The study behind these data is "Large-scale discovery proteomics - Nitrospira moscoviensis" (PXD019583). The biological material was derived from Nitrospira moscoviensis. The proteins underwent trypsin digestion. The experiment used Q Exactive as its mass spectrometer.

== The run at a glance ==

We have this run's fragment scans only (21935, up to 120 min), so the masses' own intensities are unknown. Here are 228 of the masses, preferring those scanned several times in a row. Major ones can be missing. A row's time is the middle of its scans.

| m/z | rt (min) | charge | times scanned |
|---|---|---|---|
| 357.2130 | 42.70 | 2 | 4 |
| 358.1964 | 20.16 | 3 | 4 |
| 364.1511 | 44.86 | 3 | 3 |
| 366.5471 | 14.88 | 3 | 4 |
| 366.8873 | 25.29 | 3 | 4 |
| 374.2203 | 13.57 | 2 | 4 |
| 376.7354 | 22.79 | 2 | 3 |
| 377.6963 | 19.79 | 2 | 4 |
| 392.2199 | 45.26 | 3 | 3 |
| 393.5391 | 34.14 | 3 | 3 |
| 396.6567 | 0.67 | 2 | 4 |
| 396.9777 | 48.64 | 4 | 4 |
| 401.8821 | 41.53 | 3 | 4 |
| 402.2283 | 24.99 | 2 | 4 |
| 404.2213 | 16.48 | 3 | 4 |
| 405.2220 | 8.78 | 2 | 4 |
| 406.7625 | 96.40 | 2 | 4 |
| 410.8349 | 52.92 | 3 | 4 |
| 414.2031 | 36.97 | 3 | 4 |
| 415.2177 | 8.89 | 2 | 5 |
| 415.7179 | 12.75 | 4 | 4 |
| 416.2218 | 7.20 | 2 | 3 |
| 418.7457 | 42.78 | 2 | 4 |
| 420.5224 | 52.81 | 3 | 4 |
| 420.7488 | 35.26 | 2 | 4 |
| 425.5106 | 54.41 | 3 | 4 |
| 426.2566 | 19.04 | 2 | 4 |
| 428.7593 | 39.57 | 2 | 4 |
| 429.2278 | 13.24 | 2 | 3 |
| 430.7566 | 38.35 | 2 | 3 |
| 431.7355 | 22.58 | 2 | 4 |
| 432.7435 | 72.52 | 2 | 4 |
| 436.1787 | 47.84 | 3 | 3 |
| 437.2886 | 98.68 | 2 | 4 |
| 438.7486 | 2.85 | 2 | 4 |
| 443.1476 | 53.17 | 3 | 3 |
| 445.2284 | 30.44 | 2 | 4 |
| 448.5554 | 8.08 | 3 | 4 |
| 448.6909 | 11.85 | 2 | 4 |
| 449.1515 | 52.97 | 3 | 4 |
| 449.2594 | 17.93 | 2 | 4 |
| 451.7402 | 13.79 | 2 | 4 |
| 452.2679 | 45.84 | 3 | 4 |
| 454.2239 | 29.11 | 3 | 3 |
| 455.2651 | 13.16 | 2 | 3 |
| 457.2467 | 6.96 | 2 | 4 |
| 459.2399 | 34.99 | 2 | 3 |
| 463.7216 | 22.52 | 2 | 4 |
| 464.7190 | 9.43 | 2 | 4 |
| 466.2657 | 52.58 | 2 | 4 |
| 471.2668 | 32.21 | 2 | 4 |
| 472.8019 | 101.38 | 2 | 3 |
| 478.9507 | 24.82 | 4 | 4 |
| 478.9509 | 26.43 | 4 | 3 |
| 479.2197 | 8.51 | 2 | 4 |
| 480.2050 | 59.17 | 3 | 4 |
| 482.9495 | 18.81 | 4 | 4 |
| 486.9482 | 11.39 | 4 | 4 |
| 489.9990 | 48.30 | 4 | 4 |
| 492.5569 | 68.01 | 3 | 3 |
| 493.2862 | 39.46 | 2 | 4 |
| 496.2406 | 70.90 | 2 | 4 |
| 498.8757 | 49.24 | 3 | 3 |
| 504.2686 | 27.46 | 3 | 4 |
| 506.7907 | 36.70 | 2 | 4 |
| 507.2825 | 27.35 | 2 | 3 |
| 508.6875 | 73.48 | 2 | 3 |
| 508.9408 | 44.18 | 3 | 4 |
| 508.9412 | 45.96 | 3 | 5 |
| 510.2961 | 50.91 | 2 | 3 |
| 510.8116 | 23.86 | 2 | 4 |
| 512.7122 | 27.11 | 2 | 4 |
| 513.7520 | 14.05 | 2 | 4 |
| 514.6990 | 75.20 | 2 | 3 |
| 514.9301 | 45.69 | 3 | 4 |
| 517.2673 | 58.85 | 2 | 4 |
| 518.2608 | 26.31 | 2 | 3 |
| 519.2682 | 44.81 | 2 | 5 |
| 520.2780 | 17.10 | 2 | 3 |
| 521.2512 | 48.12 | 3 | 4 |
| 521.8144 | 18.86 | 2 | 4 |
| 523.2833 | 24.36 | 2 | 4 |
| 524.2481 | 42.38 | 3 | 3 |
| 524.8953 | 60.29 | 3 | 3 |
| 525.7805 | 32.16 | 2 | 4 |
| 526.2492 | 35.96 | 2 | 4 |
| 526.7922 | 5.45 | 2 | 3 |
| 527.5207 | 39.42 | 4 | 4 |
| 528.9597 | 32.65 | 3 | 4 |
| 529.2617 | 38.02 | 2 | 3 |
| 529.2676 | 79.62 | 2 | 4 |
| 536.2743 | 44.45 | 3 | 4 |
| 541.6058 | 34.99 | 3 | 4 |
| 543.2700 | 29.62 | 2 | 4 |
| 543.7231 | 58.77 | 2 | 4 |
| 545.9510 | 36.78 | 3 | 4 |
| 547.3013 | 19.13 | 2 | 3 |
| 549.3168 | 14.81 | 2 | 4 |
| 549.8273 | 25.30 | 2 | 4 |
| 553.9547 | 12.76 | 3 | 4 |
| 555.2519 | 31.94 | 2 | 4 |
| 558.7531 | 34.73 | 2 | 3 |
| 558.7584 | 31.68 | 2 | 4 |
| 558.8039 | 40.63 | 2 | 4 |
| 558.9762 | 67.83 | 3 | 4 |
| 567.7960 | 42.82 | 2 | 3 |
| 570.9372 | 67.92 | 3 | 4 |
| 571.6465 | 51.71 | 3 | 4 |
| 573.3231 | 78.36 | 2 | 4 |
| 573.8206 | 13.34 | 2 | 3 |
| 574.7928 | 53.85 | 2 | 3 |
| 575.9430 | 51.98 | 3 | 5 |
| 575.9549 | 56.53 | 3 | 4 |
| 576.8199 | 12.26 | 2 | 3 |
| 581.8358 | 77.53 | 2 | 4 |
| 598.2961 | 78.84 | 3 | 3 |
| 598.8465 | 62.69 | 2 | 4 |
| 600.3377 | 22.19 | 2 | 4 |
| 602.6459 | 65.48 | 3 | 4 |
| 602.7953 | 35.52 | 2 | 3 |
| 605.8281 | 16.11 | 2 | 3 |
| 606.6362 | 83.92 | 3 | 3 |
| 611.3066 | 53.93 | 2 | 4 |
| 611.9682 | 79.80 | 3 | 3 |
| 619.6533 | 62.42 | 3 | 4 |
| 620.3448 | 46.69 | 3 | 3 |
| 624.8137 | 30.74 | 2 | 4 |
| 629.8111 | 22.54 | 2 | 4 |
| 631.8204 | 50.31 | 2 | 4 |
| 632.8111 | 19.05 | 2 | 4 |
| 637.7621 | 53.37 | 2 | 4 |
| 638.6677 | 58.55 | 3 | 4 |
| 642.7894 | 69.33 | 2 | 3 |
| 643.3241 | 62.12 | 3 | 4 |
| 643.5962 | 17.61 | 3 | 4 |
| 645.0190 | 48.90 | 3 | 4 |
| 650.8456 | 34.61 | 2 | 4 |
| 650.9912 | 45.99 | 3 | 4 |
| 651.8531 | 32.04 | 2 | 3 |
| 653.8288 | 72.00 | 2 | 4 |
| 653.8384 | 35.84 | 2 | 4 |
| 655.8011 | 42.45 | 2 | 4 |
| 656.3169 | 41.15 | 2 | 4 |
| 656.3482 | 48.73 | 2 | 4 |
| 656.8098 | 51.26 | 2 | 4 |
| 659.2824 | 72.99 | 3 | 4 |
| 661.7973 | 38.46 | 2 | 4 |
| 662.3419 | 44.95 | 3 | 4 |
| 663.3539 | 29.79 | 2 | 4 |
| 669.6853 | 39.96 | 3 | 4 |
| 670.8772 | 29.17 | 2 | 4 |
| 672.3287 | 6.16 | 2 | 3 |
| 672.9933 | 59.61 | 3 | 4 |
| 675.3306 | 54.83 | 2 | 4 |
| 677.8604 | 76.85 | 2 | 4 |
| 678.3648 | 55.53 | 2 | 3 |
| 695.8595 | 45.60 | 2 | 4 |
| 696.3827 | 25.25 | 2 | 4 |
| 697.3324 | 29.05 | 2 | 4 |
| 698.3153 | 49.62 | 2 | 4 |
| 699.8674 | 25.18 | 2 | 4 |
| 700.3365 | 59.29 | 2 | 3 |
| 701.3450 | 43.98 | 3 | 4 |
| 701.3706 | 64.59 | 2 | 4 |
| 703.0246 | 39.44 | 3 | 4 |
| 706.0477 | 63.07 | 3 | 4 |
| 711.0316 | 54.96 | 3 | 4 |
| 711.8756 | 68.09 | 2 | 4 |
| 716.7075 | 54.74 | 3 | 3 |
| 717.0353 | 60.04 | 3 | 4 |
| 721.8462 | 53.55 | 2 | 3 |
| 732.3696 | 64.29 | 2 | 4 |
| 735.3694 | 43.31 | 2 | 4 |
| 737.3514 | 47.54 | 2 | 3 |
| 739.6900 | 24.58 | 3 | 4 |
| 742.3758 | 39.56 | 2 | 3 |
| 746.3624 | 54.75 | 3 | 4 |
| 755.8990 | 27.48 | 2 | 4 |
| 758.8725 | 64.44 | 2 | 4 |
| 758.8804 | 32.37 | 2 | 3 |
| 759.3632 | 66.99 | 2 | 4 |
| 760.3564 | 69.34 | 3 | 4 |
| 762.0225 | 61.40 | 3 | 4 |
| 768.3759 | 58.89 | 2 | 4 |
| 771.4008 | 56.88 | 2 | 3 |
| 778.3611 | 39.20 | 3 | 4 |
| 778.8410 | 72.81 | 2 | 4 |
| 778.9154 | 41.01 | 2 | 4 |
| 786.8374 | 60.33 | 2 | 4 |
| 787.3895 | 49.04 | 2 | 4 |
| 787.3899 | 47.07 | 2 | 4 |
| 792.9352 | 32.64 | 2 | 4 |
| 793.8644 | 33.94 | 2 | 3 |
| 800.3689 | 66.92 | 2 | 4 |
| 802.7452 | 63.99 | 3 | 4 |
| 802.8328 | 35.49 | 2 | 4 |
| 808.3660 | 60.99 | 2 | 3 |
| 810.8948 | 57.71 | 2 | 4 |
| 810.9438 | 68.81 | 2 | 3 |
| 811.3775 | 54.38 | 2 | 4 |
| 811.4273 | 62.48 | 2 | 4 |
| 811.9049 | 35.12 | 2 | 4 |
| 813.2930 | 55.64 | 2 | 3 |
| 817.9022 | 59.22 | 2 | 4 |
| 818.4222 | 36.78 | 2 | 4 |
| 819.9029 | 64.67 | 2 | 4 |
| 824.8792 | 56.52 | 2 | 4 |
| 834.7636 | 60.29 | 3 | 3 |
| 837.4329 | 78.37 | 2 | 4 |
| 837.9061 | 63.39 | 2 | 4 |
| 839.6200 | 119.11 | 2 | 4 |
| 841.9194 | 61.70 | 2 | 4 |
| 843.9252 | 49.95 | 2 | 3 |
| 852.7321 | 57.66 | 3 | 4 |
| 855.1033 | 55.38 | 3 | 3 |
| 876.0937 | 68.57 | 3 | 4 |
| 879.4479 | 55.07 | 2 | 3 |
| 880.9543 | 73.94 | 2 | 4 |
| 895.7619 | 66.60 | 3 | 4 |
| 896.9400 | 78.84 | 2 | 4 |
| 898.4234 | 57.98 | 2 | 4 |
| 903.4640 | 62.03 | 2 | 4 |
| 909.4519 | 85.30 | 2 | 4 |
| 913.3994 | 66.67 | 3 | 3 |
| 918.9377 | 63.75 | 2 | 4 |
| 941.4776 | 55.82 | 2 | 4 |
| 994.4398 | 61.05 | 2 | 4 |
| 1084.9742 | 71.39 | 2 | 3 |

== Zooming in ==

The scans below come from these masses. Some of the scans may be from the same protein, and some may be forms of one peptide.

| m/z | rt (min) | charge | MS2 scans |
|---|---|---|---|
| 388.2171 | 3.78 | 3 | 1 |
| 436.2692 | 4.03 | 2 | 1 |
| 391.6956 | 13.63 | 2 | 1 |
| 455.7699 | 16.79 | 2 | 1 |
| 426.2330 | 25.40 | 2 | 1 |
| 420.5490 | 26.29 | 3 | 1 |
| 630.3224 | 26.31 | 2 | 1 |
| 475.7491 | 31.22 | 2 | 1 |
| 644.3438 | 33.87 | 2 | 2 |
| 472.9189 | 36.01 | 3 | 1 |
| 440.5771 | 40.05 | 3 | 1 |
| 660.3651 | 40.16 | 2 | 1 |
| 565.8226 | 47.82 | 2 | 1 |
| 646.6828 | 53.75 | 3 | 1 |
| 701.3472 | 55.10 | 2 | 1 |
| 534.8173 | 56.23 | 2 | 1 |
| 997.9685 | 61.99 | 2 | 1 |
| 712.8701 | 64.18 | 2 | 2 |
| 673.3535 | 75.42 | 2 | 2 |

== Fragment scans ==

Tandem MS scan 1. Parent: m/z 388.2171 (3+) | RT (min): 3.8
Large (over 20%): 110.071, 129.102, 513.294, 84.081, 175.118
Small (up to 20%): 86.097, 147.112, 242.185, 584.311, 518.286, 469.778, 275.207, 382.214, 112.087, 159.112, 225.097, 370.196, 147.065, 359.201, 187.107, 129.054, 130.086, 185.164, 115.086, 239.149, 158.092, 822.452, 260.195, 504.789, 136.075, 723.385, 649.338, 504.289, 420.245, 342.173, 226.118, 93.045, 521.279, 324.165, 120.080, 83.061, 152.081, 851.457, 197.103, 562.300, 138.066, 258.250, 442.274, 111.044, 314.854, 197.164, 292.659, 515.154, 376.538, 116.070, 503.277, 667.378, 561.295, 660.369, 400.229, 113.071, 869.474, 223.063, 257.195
Ion assignments: 175.12: y1 +R, 359.20: y3 +PS, 584.31: y5 +PQ, 292.66: y5++, 420.25: y7++ +VR, 469.78: y8++ +V, 513.29: y9++ +S, 225.10: b2 +HS, 324.17: b3 +V, 158.09: y1-NH3, 342.17: y3-NH3, 723.39: y6-NH3, 822.45: y7-NH3, 504.29: y9-H2O++, 197.10: a2, 382.21: precursor-H2O+++, 159.11: internal SV-CO, 187.11: internal SV, 226.12: internal PQ, 442.27: internal SVVR, 110.07: immonium H, 112.09: immonium R-NH3, 504.79: y9-H2O++ M+1
Assignment: HSVVRPQPSR
Chance of being right: 99%
Protein: Ribosomal RNA small subunit methyltransferase E (NITMOv2_2478, A0A0K2GD58)

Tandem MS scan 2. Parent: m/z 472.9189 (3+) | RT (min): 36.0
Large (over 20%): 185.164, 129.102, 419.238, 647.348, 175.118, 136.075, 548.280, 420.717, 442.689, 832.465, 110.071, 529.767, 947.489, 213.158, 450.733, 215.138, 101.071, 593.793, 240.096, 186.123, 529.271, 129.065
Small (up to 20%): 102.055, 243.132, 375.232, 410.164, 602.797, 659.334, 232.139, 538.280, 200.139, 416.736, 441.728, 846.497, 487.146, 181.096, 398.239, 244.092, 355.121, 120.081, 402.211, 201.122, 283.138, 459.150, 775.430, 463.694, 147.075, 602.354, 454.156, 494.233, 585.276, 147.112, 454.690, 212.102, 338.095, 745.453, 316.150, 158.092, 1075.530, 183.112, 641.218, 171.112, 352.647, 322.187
Ion assignments: 175.12: y1 +R, 322.19: y2 +F, 419.24: y3 +P, 548.28: y4 +E, 647.35: y5 +V, 832.47: y7 +GK, 416.74: y7++, 947.49: y8 +D, 538.28: y9++ +Q, 602.80: y10++ +E, 659.33: y11++ +L, 213.16: b2 +VL, 158.09: y1-NH3, 402.21: y3-NH3, 529.27: y9-H2O++, 529.77: y9-NH3++, 593.79: y10-H2O++, 185.16: a2, 186.12: internal GK, 215.14: internal LE-CO, 243.13: internal LE, 244.09: internal QD, 101.07: immonium Q, 102.06: immonium E, 120.08: immonium F
Assignment: VLEQDGKVEPFR
Chance of being right: 99%
Protein: Putative Uroporphyrinogen III synthase HemD (NITMOv2_4528, A0A0K2GJX4)

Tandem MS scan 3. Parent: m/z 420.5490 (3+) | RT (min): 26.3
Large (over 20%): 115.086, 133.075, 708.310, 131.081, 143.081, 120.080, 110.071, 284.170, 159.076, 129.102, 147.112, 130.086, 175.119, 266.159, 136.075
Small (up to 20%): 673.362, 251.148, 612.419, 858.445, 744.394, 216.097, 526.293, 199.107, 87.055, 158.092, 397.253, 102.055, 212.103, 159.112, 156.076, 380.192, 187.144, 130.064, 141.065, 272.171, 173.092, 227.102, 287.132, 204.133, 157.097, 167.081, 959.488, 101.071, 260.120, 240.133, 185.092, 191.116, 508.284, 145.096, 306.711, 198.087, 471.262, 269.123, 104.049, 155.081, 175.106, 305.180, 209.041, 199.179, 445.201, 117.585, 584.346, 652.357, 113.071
Ion assignments: 147.11: y1 +K, 284.17: y2 +H, 397.25: y3 +I, 526.29: y4 +E, 673.36: y5 +F, 744.39: y6 +A, 858.45: y7 +N, 959.49: y8 +T, 143.08: b2 +AA, 129.10: y1-H2O, 130.09: y1-NH3, 266.16: y2-H2O, 508.28: y4-H2O, 212.10: b3-H2O, 115.09: a2, 131.08: internal AS-CO, 141.07: internal AS-H2O, 145.10: internal AT-CO, 155.08: internal AT-H2O, 159.08: internal AS, 173.09: internal AT, 198.09: internal TN-H2O, 216.10: internal TN, 251.15: internal IH, 260.12: internal SAT, 269.12: internal ATN-H2O, 287.13: internal ATN, 380.19: internal EIH, 87.06: immonium N, 102.06: immonium E, 110.07: immonium H, 120.08: immonium F
Assignment: AASATNAFEIHK
Chance of being right: 99%
Protein: Uncharacterized protein (NITMOv2_4014, A0A0K2GHF9)

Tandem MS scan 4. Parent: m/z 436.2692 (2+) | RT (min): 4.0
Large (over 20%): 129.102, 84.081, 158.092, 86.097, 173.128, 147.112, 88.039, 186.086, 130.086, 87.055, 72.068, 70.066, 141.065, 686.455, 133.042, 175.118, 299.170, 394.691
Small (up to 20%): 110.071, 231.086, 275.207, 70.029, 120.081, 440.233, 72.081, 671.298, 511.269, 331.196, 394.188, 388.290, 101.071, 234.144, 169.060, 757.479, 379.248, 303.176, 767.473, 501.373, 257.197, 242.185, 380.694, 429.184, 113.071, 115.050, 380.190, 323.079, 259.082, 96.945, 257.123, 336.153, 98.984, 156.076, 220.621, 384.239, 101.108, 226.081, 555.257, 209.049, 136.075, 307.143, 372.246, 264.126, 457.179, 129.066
Ion assignments: 147.11: y1 +K, 275.21: y2 +K, 388.29: y3 +I, 501.37: y4 +L, 686.46: y6 +GQ, 379.25: y7++ +A, 186.09: b2 +NA, 129.10: y1-H2O, 130.09: y1-NH3, 257.20: y2-H2O, 169.06: b2-NH3, 226.08: b3-NH3, 87.06: a1, 158.09: a2, 257.12: internal AGQ, 299.17: internal GQL, 84.08: immonium K-NH3, 86.10: immonium L/I, 101.07: immonium Q, 101.11: immonium K
Assignment: NAGQLIKK
Chance of being right: 99%
Protein: ATP synthase gamma chain (atpG, A0A0K2G6Y5)

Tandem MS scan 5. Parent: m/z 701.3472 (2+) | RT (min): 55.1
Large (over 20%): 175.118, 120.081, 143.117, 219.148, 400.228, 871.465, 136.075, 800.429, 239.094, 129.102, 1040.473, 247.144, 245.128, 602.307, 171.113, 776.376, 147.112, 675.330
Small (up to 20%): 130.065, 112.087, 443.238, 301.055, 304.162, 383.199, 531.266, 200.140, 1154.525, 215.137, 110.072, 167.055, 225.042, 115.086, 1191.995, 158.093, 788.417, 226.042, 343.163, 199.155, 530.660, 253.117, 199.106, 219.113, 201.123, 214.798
Ion assignments: 175.12: y1 +R, 400.23: y4 +PAG, 531.27: y5 +M, 602.31: y6 +A, 800.43: y8 +VV, 871.47: y9 +A, 171.11: b2 +GI, 343.16: b4 +GD, 158.09: y1-NH3, 383.20: y4-NH3, 143.12: a2, 200.14: a3, 112.09: immonium R-NH3
Assignment: GIGDDAAVVAMPAGR via the M+2 peak
Chance of being right: 90%
Protein: Thiamine-monophosphate kinase (thiL, A0A0K2GG58)

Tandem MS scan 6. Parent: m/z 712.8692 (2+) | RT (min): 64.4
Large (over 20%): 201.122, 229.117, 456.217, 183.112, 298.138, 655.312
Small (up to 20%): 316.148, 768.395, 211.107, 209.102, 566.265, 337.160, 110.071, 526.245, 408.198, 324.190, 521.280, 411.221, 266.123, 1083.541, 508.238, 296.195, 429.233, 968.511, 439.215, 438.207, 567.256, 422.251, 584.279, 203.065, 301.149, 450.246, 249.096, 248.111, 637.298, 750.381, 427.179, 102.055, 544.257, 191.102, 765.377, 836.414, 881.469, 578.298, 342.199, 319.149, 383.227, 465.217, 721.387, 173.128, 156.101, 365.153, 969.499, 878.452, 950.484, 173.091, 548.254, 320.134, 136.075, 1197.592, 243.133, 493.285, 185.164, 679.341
Ion assignments: 191.10: y2 +TA, 456.22: y5 +HAG, 584.28: y6 +Q, 655.31: y7 +A, 768.40: y8 +L, 881.47: y9 +L, 968.51: y10 +S, 1083.54: y11 +D, 229.12: b2 +EV, 342.20: b3 +I, 544.26: b5 +DS, 173.09: y2-H2O, 301.15: y4-H2O, 438.21: y5-H2O, 566.27: y6-H2O, 567.26: y6-NH3, 637.30: y7-H2O, 750.38: y8-H2O, 211.11: b2-H2O, 324.19: b3-H2O, 439.22: b4-H2O, 526.25: b5-H2O, 102.06: a1, 201.12: a2, 203.07: internal DS, 209.10: internal HA, 266.12: internal QH, 298.14: internal IDS-H2O, 316.15: internal IDS, 337.16: internal AQH, 408.20: internal AQHA, 429.23: internal IDSL, 450.25: internal LAQH, 110.07: immonium H
Assignment: EVIDSLLAQHAGTA
Chance of being right: 99%
Protein: Thioredoxin (trxA, A0A0K2GBA9)

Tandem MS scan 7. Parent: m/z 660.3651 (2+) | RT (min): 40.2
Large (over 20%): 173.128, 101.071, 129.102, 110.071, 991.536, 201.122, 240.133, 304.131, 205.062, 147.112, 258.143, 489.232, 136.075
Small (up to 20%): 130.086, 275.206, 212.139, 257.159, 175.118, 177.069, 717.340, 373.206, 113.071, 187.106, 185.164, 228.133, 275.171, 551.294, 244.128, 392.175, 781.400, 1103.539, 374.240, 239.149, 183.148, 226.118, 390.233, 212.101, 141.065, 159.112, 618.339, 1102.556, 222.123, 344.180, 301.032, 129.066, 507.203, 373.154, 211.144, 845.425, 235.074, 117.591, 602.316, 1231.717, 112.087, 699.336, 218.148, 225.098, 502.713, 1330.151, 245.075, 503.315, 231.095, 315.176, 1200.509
Ion assignments: 147.11: y1 +K, 275.21: y2 +K, 390.23: y3 +D, 503.32: y4 +I, 618.34: y5 +D, 781.40: y6 +Y, 991.54: y8 +PL, 201.12: b2 +SI, 129.10: y1-H2O, 130.09: y1-NH3, 373.21: y3-NH3, 1102.56: y9-NH3, 551.29: y9-H2O++, 173.13: a2, 392.18: internal LYD, 489.23: internal PLYD, 507.20: internal YDID, 602.32: internal PLYDI, 717.34: internal PLYDID, 101.07: immonium Q, 136.08: immonium Y
Assignment: SIQPLYDIDKK
Chance of being right: 90%
Protein: HEAT repeat domain-containing protein (NITMOv2_0196, A0A0K2G6N6)

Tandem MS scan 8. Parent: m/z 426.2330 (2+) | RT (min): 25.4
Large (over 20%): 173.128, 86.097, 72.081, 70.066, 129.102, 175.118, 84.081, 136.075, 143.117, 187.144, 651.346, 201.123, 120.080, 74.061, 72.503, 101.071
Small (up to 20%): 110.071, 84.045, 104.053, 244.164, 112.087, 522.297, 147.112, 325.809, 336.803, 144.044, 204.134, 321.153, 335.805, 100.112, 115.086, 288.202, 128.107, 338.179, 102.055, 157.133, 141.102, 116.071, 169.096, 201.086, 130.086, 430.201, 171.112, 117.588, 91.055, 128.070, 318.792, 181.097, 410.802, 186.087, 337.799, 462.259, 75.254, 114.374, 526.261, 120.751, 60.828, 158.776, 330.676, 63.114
Ion assignments: 175.12: y1 +R, 338.18: y2 +Y, 522.30: y4 +AL, 651.35: y5 +E, 201.12: b2 +TV, 321.15: y2-NH3, 74.06: a1, 173.13: a2, 201.09: internal EA, 72.08: immonium V, 84.05: immonium E-H2O, 86.10: immonium L/I, 102.06: immonium E, 112.09: immonium R-NH3, 136.08: immonium Y
Assignment: TVEALYR
Chance of being right: 65%
Next best: SLAEIYR 15%
Protein: Plasmid stabilization system (NITMOv2_1420, A0A0K2GB83), if the peptide is right

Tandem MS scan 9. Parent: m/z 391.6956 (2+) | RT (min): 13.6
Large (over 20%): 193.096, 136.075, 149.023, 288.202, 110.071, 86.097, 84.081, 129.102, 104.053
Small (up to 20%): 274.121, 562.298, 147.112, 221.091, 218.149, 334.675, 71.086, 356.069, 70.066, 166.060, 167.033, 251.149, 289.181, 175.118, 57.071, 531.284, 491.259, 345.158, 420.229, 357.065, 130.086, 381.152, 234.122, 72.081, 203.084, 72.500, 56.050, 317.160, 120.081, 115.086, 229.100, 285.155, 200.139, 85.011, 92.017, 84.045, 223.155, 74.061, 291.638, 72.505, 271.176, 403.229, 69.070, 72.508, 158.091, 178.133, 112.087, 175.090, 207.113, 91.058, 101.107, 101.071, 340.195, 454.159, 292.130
Ion assignments: 147.11: y1 +K, 218.15: y2 +A, 420.23: y4 +MA, 491.26: y5 +A, 562.30: y6 +A, 221.09: b2 +GY, 292.13: b3 +A, 129.10: y1-H2O, 130.09: y1-NH3, 200.14: y2-H2O, 271.18: y3-H2O, 203.08: b2-H2O, 274.12: b3-H2O, 345.16: b4-H2O, 193.10: a2, 84.08: immonium K-NH3, 101.11: immonium K, 104.05: immonium M, 136.08: immonium Y
Assignment: GYAAMAAK
Chance of being right: 98%
Protein: Alcohol dehydrogenase, NADP-dependent (adhC, A0A0K2GIJ3)

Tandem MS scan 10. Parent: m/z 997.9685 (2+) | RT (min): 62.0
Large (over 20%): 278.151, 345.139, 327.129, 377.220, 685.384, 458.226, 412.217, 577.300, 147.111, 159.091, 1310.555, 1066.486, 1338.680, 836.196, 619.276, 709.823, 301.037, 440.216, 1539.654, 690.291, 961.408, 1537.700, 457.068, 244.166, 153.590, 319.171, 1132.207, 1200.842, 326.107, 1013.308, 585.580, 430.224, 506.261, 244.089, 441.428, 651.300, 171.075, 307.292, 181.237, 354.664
Ion assignments: 147.11: y1 +K, 278.15: y2 +M, 377.22: y3 +V, 506.26: y4 +E, 577.30: y5 +A, 1066.49: y9, 1310.56: y11 +ED, 1537.70: y13 +KV, 244.09: b3 +AGD, 345.14: b4 +T, 458.23: b5 +L, 685.38: b7 +KV, 709.82: b13++, 327.13: b4-H2O, 440.22: b5-H2O, 430.22: a5, 159.09: immonium W
Assignment: AGDTLKVEDSTWDAEVMK
Chance of being right: 99%
Protein: Thioredoxin (trxA, A0A0K2GBA9)

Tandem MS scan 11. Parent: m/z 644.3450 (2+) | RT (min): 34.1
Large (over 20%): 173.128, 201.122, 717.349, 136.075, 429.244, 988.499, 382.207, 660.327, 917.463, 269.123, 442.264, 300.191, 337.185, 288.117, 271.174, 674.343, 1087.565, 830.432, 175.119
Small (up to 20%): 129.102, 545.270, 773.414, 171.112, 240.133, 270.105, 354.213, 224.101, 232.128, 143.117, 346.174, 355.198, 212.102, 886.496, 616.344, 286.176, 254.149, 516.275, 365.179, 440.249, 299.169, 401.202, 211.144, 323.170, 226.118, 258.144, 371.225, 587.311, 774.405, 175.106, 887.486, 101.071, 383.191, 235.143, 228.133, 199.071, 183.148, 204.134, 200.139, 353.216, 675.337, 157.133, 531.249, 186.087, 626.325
Ion assignments: 175.12: y1 +R, 660.33: y6, 717.35: y7 +G, 830.43: y8 +I, 917.46: y9 +S, 988.50: y10 +A, 1087.57: y11 +V, 201.12: b2 +TV, 300.19: b3 +V, 371.23: b4 +A, 545.27: y5-H2O, 353.22: b4-H2O, 440.25: b5-H2O, 173.13: a2, 143.12: internal VA-CO, 171.11: internal VA, 240.13: internal VAS-H2O, 258.14: internal VAS, 270.11: internal ASE-H2O, 288.12: internal ASE, 355.20: internal SIGP
Assignment: TVVASIGPTASER
Chance of being right: 99%
Protein: Putative Uroporphyrinogen III synthase HemD (NITMOv2_4528, A0A0K2GJX4)

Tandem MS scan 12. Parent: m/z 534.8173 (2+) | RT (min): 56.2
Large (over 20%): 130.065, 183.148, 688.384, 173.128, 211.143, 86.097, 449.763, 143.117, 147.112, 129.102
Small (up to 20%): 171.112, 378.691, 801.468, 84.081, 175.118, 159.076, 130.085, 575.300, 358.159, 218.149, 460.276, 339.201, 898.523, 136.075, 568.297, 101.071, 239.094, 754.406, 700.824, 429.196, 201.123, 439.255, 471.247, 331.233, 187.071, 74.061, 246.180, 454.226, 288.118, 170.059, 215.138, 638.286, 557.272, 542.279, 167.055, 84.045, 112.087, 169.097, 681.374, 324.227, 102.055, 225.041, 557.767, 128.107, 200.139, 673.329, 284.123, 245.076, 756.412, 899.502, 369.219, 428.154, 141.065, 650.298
Ion assignments: 147.11: y1 +K, 218.15: y2 +A, 331.23: y3 +L, 460.28: y4 +E, 575.30: y5 +D, 688.38: y6 +I, 801.47: y7 +I, 898.52: y8 +P, 449.76: y8++, 171.11: b2 +VA, 129.10: y1-H2O, 130.09: y1-NH3, 200.14: y2-H2O, 201.12: y2-NH3, 143.12: a2, 324.23: internal PII, 358.16: internal IDE, 429.20: internal DELA, 439.26: internal PIID, 568.30: internal PIIDE, 681.37: internal PIIDEL, 84.05: immonium E-H2O, 84.08: immonium K-NH3, 86.10: immonium L/I, 102.06: immonium E
Assignment: VAPIIDELAK
Chance of being right: 99%
Protein: Thioredoxin (trxA, A0A0K2GBA9)

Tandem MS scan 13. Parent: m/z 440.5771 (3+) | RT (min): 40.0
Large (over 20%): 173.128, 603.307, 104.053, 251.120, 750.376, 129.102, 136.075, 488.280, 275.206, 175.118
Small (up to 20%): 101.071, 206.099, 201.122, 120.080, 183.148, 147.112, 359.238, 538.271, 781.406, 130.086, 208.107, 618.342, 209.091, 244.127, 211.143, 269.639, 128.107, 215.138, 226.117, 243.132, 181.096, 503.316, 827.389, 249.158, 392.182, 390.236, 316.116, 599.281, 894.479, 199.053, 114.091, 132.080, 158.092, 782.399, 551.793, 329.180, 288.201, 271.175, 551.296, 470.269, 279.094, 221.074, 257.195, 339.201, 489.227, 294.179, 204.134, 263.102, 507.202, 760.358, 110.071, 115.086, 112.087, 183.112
Same neutral mass as scan 7, at another charge and at about the same time. Recurring here: that scan's b2, y1, y2, y3, y4, y5 and y6.
Ion assignments: 147.11: y1 +K, 275.21: y2 +K, 390.24: y3 +D, 503.32: y4 +I, 618.34: y5 +D, 781.41: y6 +Y, 201.12: b2 +SI, 329.18: b3 +Q, 129.10: y1-H2O, 130.09: y1-NH3, 257.20: y2-H2O, 551.30: y9-H2O++, 551.79: y9-NH3++, 183.11: b2-H2O, 173.13: a2, 339.20: internal IQP, 392.18: internal LYD, 507.20: internal YDID, 101.07: immonium Q, 136.08: immonium Y
Assignment: SIQPLYDIDKK
Chance of being right: 99%
Protein: HEAT repeat domain-containing protein (NITMOv2_0196, A0A0K2G6N6)
Looks chimeric with: MFDEALR (2+), giving 175.12: y1, 288.20: y2, 359.24: y3, 488.28: y4, 603.31: y5, 750.38: y6

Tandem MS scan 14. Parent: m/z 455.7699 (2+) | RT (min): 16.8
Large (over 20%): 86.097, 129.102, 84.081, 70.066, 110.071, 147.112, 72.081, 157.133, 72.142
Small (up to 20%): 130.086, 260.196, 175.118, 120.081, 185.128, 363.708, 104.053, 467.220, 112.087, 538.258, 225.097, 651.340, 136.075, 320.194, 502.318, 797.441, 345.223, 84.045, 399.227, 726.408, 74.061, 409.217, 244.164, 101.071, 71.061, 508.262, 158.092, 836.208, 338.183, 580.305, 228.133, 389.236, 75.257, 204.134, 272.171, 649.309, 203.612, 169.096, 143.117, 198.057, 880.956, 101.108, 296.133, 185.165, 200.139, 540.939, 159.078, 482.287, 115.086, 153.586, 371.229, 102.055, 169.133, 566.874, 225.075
Ion assignments: 147.11: y1 +K, 260.20: y2 +I, 389.24: y3 +E, 502.32: y4 +I, 320.19: y5++ +H, 726.41: y6 +S, 363.71: y6++, 797.44: y7 +A, 399.23: y7++, 185.13: b2 +LA, 409.22: b4 +SH, 651.34: b6 +IE, 129.10: y1-H2O, 130.09: y1-NH3, 371.23: y3-H2O, 157.13: a2, 244.16: a3, 225.10: internal SH, 296.13: internal ASH, 338.18: internal SHI, 467.22: internal SHIE, 84.05: immonium E-H2O, 84.08: immonium K-NH3, 86.10: immonium L/I, 101.11: immonium K, 102.06: immonium E, 110.07: immonium H
Assignment: LASHIEIK
Chance of being right: 99%
Protein: Putative Oxidoreductase, GFO/IDH/MOCA family (NITMOv2_2240, A0A0K2GCG9)

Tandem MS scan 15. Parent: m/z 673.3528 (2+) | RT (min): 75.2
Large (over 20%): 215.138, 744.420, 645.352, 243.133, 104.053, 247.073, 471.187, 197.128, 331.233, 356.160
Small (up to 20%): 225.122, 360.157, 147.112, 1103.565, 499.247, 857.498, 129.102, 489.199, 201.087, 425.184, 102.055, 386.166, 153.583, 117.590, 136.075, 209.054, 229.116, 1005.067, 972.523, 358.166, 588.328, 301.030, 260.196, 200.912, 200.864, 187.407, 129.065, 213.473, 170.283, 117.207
Ion assignments: 147.11: y1 +K, 260.20: y2 +L, 331.23: y3 +A, 588.33: y6 +GAE, 645.35: y7 +G, 744.42: y8 +V, 857.50: y9 +I, 972.52: y10 +D, 1103.57: y11 +M, 243.13: b2 +EL, 489.20: b4 +MD, 129.10: y1-H2O, 225.12: b2-H2O, 356.16: b3-H2O, 471.19: b4-H2O, 102.06: a1, 215.14: a2, 129.07: internal GA, 201.09: internal AE, 229.12: internal DI, 247.07: internal MD, 360.16: internal LMD, 104.05: immonium M
Assignment: ELMDIVGGAEALK
Chance of being right: 99%
Protein: ATP synthase gamma chain (atpG, A0A0K2G6Y5)

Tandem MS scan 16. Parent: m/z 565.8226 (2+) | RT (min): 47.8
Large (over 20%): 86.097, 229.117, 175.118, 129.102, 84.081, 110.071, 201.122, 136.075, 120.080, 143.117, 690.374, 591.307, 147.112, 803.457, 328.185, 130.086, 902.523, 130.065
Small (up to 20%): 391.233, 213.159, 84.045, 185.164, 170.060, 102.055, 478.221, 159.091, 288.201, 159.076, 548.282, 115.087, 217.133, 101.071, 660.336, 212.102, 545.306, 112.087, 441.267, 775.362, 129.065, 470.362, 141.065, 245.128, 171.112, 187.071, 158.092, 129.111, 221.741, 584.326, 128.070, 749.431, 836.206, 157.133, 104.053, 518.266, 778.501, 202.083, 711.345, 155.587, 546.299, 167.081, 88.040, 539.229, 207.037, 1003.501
Ion assignments: 175.12: y1 +R, 478.22: y4 +TSD, 591.31: y5 +I, 690.37: y6 +V, 803.46: y7 +L, 902.52: y8 +V, 229.12: b2 +VE, 328.19: b3 +V, 441.27: b4 +L, 158.09: y1-NH3, 201.12: a2, 84.05: immonium E-H2O, 86.10: immonium L/I, 88.04: immonium D, 102.06: immonium E, 112.09: immonium R-NH3, 129.11: immonium R
Assignment: VEVLVITSDR
Chance of being right: 99%
Protein: ATP synthase gamma chain (atpG, A0A0K2G6Y5)

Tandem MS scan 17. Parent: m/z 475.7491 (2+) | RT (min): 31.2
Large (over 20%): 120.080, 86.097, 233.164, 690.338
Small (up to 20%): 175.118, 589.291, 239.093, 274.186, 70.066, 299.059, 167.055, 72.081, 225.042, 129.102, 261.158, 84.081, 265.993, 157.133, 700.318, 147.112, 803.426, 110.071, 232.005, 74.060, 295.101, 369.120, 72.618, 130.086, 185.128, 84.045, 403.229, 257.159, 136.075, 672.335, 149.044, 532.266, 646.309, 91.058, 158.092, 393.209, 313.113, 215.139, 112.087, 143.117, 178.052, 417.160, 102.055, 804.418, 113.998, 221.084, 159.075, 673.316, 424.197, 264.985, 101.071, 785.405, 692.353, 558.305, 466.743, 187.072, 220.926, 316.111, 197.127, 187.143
Ion assignments: 175.12: y1 +R, 274.19: y2 +V, 403.23: y3 +E, 532.27: y4 +E, 589.29: y5 +G, 690.34: y6 +T, 803.43: y7 +L, 261.16: b2 +FL, 158.09: y1-NH3, 257.16: y2-NH3, 673.32: y6-NH3, 785.41: y7-H2O, 393.21: y7-H2O++, 233.16: a2, 466.74: precursor-H2O++, 159.08: internal TG, 187.07: internal GE, 187.14: internal LT-CO, 197.13: internal LT-H2O, 215.14: internal LT, 316.11: internal GEE, 417.16: internal TGEE, 72.08: immonium V, 74.06: immonium T, 84.05: immonium E-H2O, 86.10: immonium L/I, 102.06: immonium E, 112.09: immonium R-NH3, 120.08: immonium F
Assignment: FLTGEEVR
Chance of being right: 99%
Protein: Putative Oxidoreductase, GFO/IDH/MOCA family (NITMOv2_2240, A0A0K2GCG9)

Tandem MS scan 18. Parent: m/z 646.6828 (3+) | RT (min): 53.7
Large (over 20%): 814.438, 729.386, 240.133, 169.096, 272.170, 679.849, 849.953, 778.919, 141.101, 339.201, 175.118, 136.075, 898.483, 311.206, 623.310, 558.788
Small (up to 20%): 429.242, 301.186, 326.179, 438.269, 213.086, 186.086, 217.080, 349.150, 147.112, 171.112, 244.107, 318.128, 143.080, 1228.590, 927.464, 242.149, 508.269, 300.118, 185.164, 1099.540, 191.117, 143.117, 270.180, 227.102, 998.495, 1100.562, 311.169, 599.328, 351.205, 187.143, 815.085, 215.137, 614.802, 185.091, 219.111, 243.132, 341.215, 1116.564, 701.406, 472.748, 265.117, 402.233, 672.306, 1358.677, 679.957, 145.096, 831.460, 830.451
Ion assignments: 175.12: y1 +R, 701.41: y5, 351.21: y5++, 830.45: y6 +E, 472.75: y8++ +GG, 508.27: y9++ +A, 1116.56: y10 +T, 558.79: y10++, 623.31: y11++ +E, 679.85: y12++ +I, 729.39: y13++ +V, 778.92: y14++ +V, 814.44: y15++ +A, 849.95: y16++ +A, 898.48: y17++ +P, 599.33: y17+++, 143.08: b2 +AA, 240.13: b3 +P, 311.17: b4 +A, 927.46: y8-NH3, 998.50: y9-NH3, 1099.54: y10-NH3, 1228.59: y11-NH3, 614.80: y11-NH3++, 141.10: internal AP-CO, 143.12: internal AV-CO, 169.10: internal AP, 171.11: internal AV, 186.09: internal AGG, 215.14: internal IE-CO, 242.15: internal AAV, 243.13: internal IE, 270.18: internal AVV, 339.20: internal PAAV, 341.22: internal AAVV, 438.27: internal PAAVV, 831.46: y6 M+1
Assignment: AAPAAVVIETAGGEQELRR
Chance of being right: 99%
Protein: Uncharacterized protein (NITMOv2_4014, A0A0K2GHF9)

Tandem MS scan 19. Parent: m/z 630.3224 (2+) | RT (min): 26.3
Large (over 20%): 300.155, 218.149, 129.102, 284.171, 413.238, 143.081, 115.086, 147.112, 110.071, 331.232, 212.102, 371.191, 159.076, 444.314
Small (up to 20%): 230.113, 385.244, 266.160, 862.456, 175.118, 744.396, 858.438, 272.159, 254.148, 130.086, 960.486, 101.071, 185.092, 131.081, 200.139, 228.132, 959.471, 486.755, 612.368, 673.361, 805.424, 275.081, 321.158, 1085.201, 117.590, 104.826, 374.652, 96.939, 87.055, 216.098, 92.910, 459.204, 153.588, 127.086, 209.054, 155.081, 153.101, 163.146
Same neutral mass as scan 3, in a different charge state and at about the same time. Recurring here: scan 3's b2, y1, y2, y5, y6, y7 and y8.
Ion assignments: 147.11: y1 +K, 284.17: y2 +H, 673.36: y5 +FEI, 744.40: y6 +A, 858.44: y7 +N, 959.47: y8 +T, 143.08: b2 +AA, 230.11: b3 +S, 129.10: y1-H2O, 130.09: y1-NH3, 266.16: y2-H2O, 212.10: b3-H2O, 115.09: a2, 87.06: immonium N, 110.07: immonium H
Assignment: AASATNAFEIHK
Chance of being right: 99%
Protein: Uncharacterized protein (NITMOv2_4014, A0A0K2GHF9)

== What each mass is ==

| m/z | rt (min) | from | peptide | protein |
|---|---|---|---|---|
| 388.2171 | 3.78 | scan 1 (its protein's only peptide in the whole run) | HSVVRPQPSR | Ribosomal RNA small subunit methyltransferase E (A0A0K2GD58) (rests on one peptide) |
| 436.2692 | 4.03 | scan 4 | NAGQLIKK | atpG |
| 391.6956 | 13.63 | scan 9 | GYAAMAAK | adhC |
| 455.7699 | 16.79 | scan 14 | LASHIEIK | Putative Oxidoreductase, GFO/IDH/MOCA family (A0A0K2GCG9) |
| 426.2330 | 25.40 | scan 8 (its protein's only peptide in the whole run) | TVEALYR (uncertain) | Plasmid stabilization system (A0A0K2GB83), if the peptide is right (rests on one peptide) |
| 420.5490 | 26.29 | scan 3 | AASATNAFEIHK | Uncharacterized protein (A0A0K2GHF9) |
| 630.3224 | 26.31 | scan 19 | AASATNAFEIHK | Uncharacterized protein (A0A0K2GHF9) |
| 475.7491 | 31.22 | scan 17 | FLTGEEVR | Putative Oxidoreductase, GFO/IDH/MOCA family (A0A0K2GCG9) |
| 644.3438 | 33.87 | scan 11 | TVVASIGPTASER | Putative Uroporphyrinogen III synthase HemD (A0A0K2GJX4) |
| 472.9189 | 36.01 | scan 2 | VLEQDGKVEPFR | Putative Uroporphyrinogen III synthase HemD (A0A0K2GJX4) |
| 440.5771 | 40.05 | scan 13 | SIQPLYDIDKK | HEAT repeat domain-containing protein (A0A0K2G6N6) |
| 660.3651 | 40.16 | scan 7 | SIQPLYDIDKK | HEAT repeat domain-containing protein (A0A0K2G6N6) |
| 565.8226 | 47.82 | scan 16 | VEVLVITSDR | atpG |
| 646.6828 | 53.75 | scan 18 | AAPAAVVIETAGGEQELRR | Uncharacterized protein (A0A0K2GHF9) |
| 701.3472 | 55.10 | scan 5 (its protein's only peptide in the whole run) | GIGDDAAVVAMPAGR via the M+2 peak | thiL (rests on one peptide) |
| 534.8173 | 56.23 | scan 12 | VAPIIDELAK | trxA |
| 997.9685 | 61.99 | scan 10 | AGDTLKVEDSTWDAEVMK | trxA |
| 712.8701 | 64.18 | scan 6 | EVIDSLLAQHAGTA | trxA |
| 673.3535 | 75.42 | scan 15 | ELMDIVGGAEALK | atpG |

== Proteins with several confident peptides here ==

- Scans 2 and 11: 2 peptides of Putative Uroporphyrinogen III synthase HemD (NITMOv2_4528, A0A0K2GJX4). These scans cover residues 214-225 and 231-243 of its 279 residues.
- Scans 3, 18 and 19: 2 peptides of Uncharacterized protein (NITMOv2_4014, A0A0K2GHF9). These scans cover residues 43-61 and 112-123 of its 212 residues.
- Scans 4, 15 and 16: 3 peptides of ATP synthase gamma chain (atpG, A0A0K2G6Y5). These scans cover residues 76-85, 257-264 and 280-292 of its 292 residues.
- Scans 6, 10 and 12: 3 peptides of Thioredoxin (trxA, A0A0K2GBA9). These scans cover residues 19-36, 56-65 and 119-132 of its 132 residues.
- Scans 14 and 17: 2 peptides of Putative Oxidoreductase, GFO/IDH/MOCA family (NITMOv2_2240, A0A0K2GCG9). These scans cover residues 155-162 and 191-198 of its 336 residues.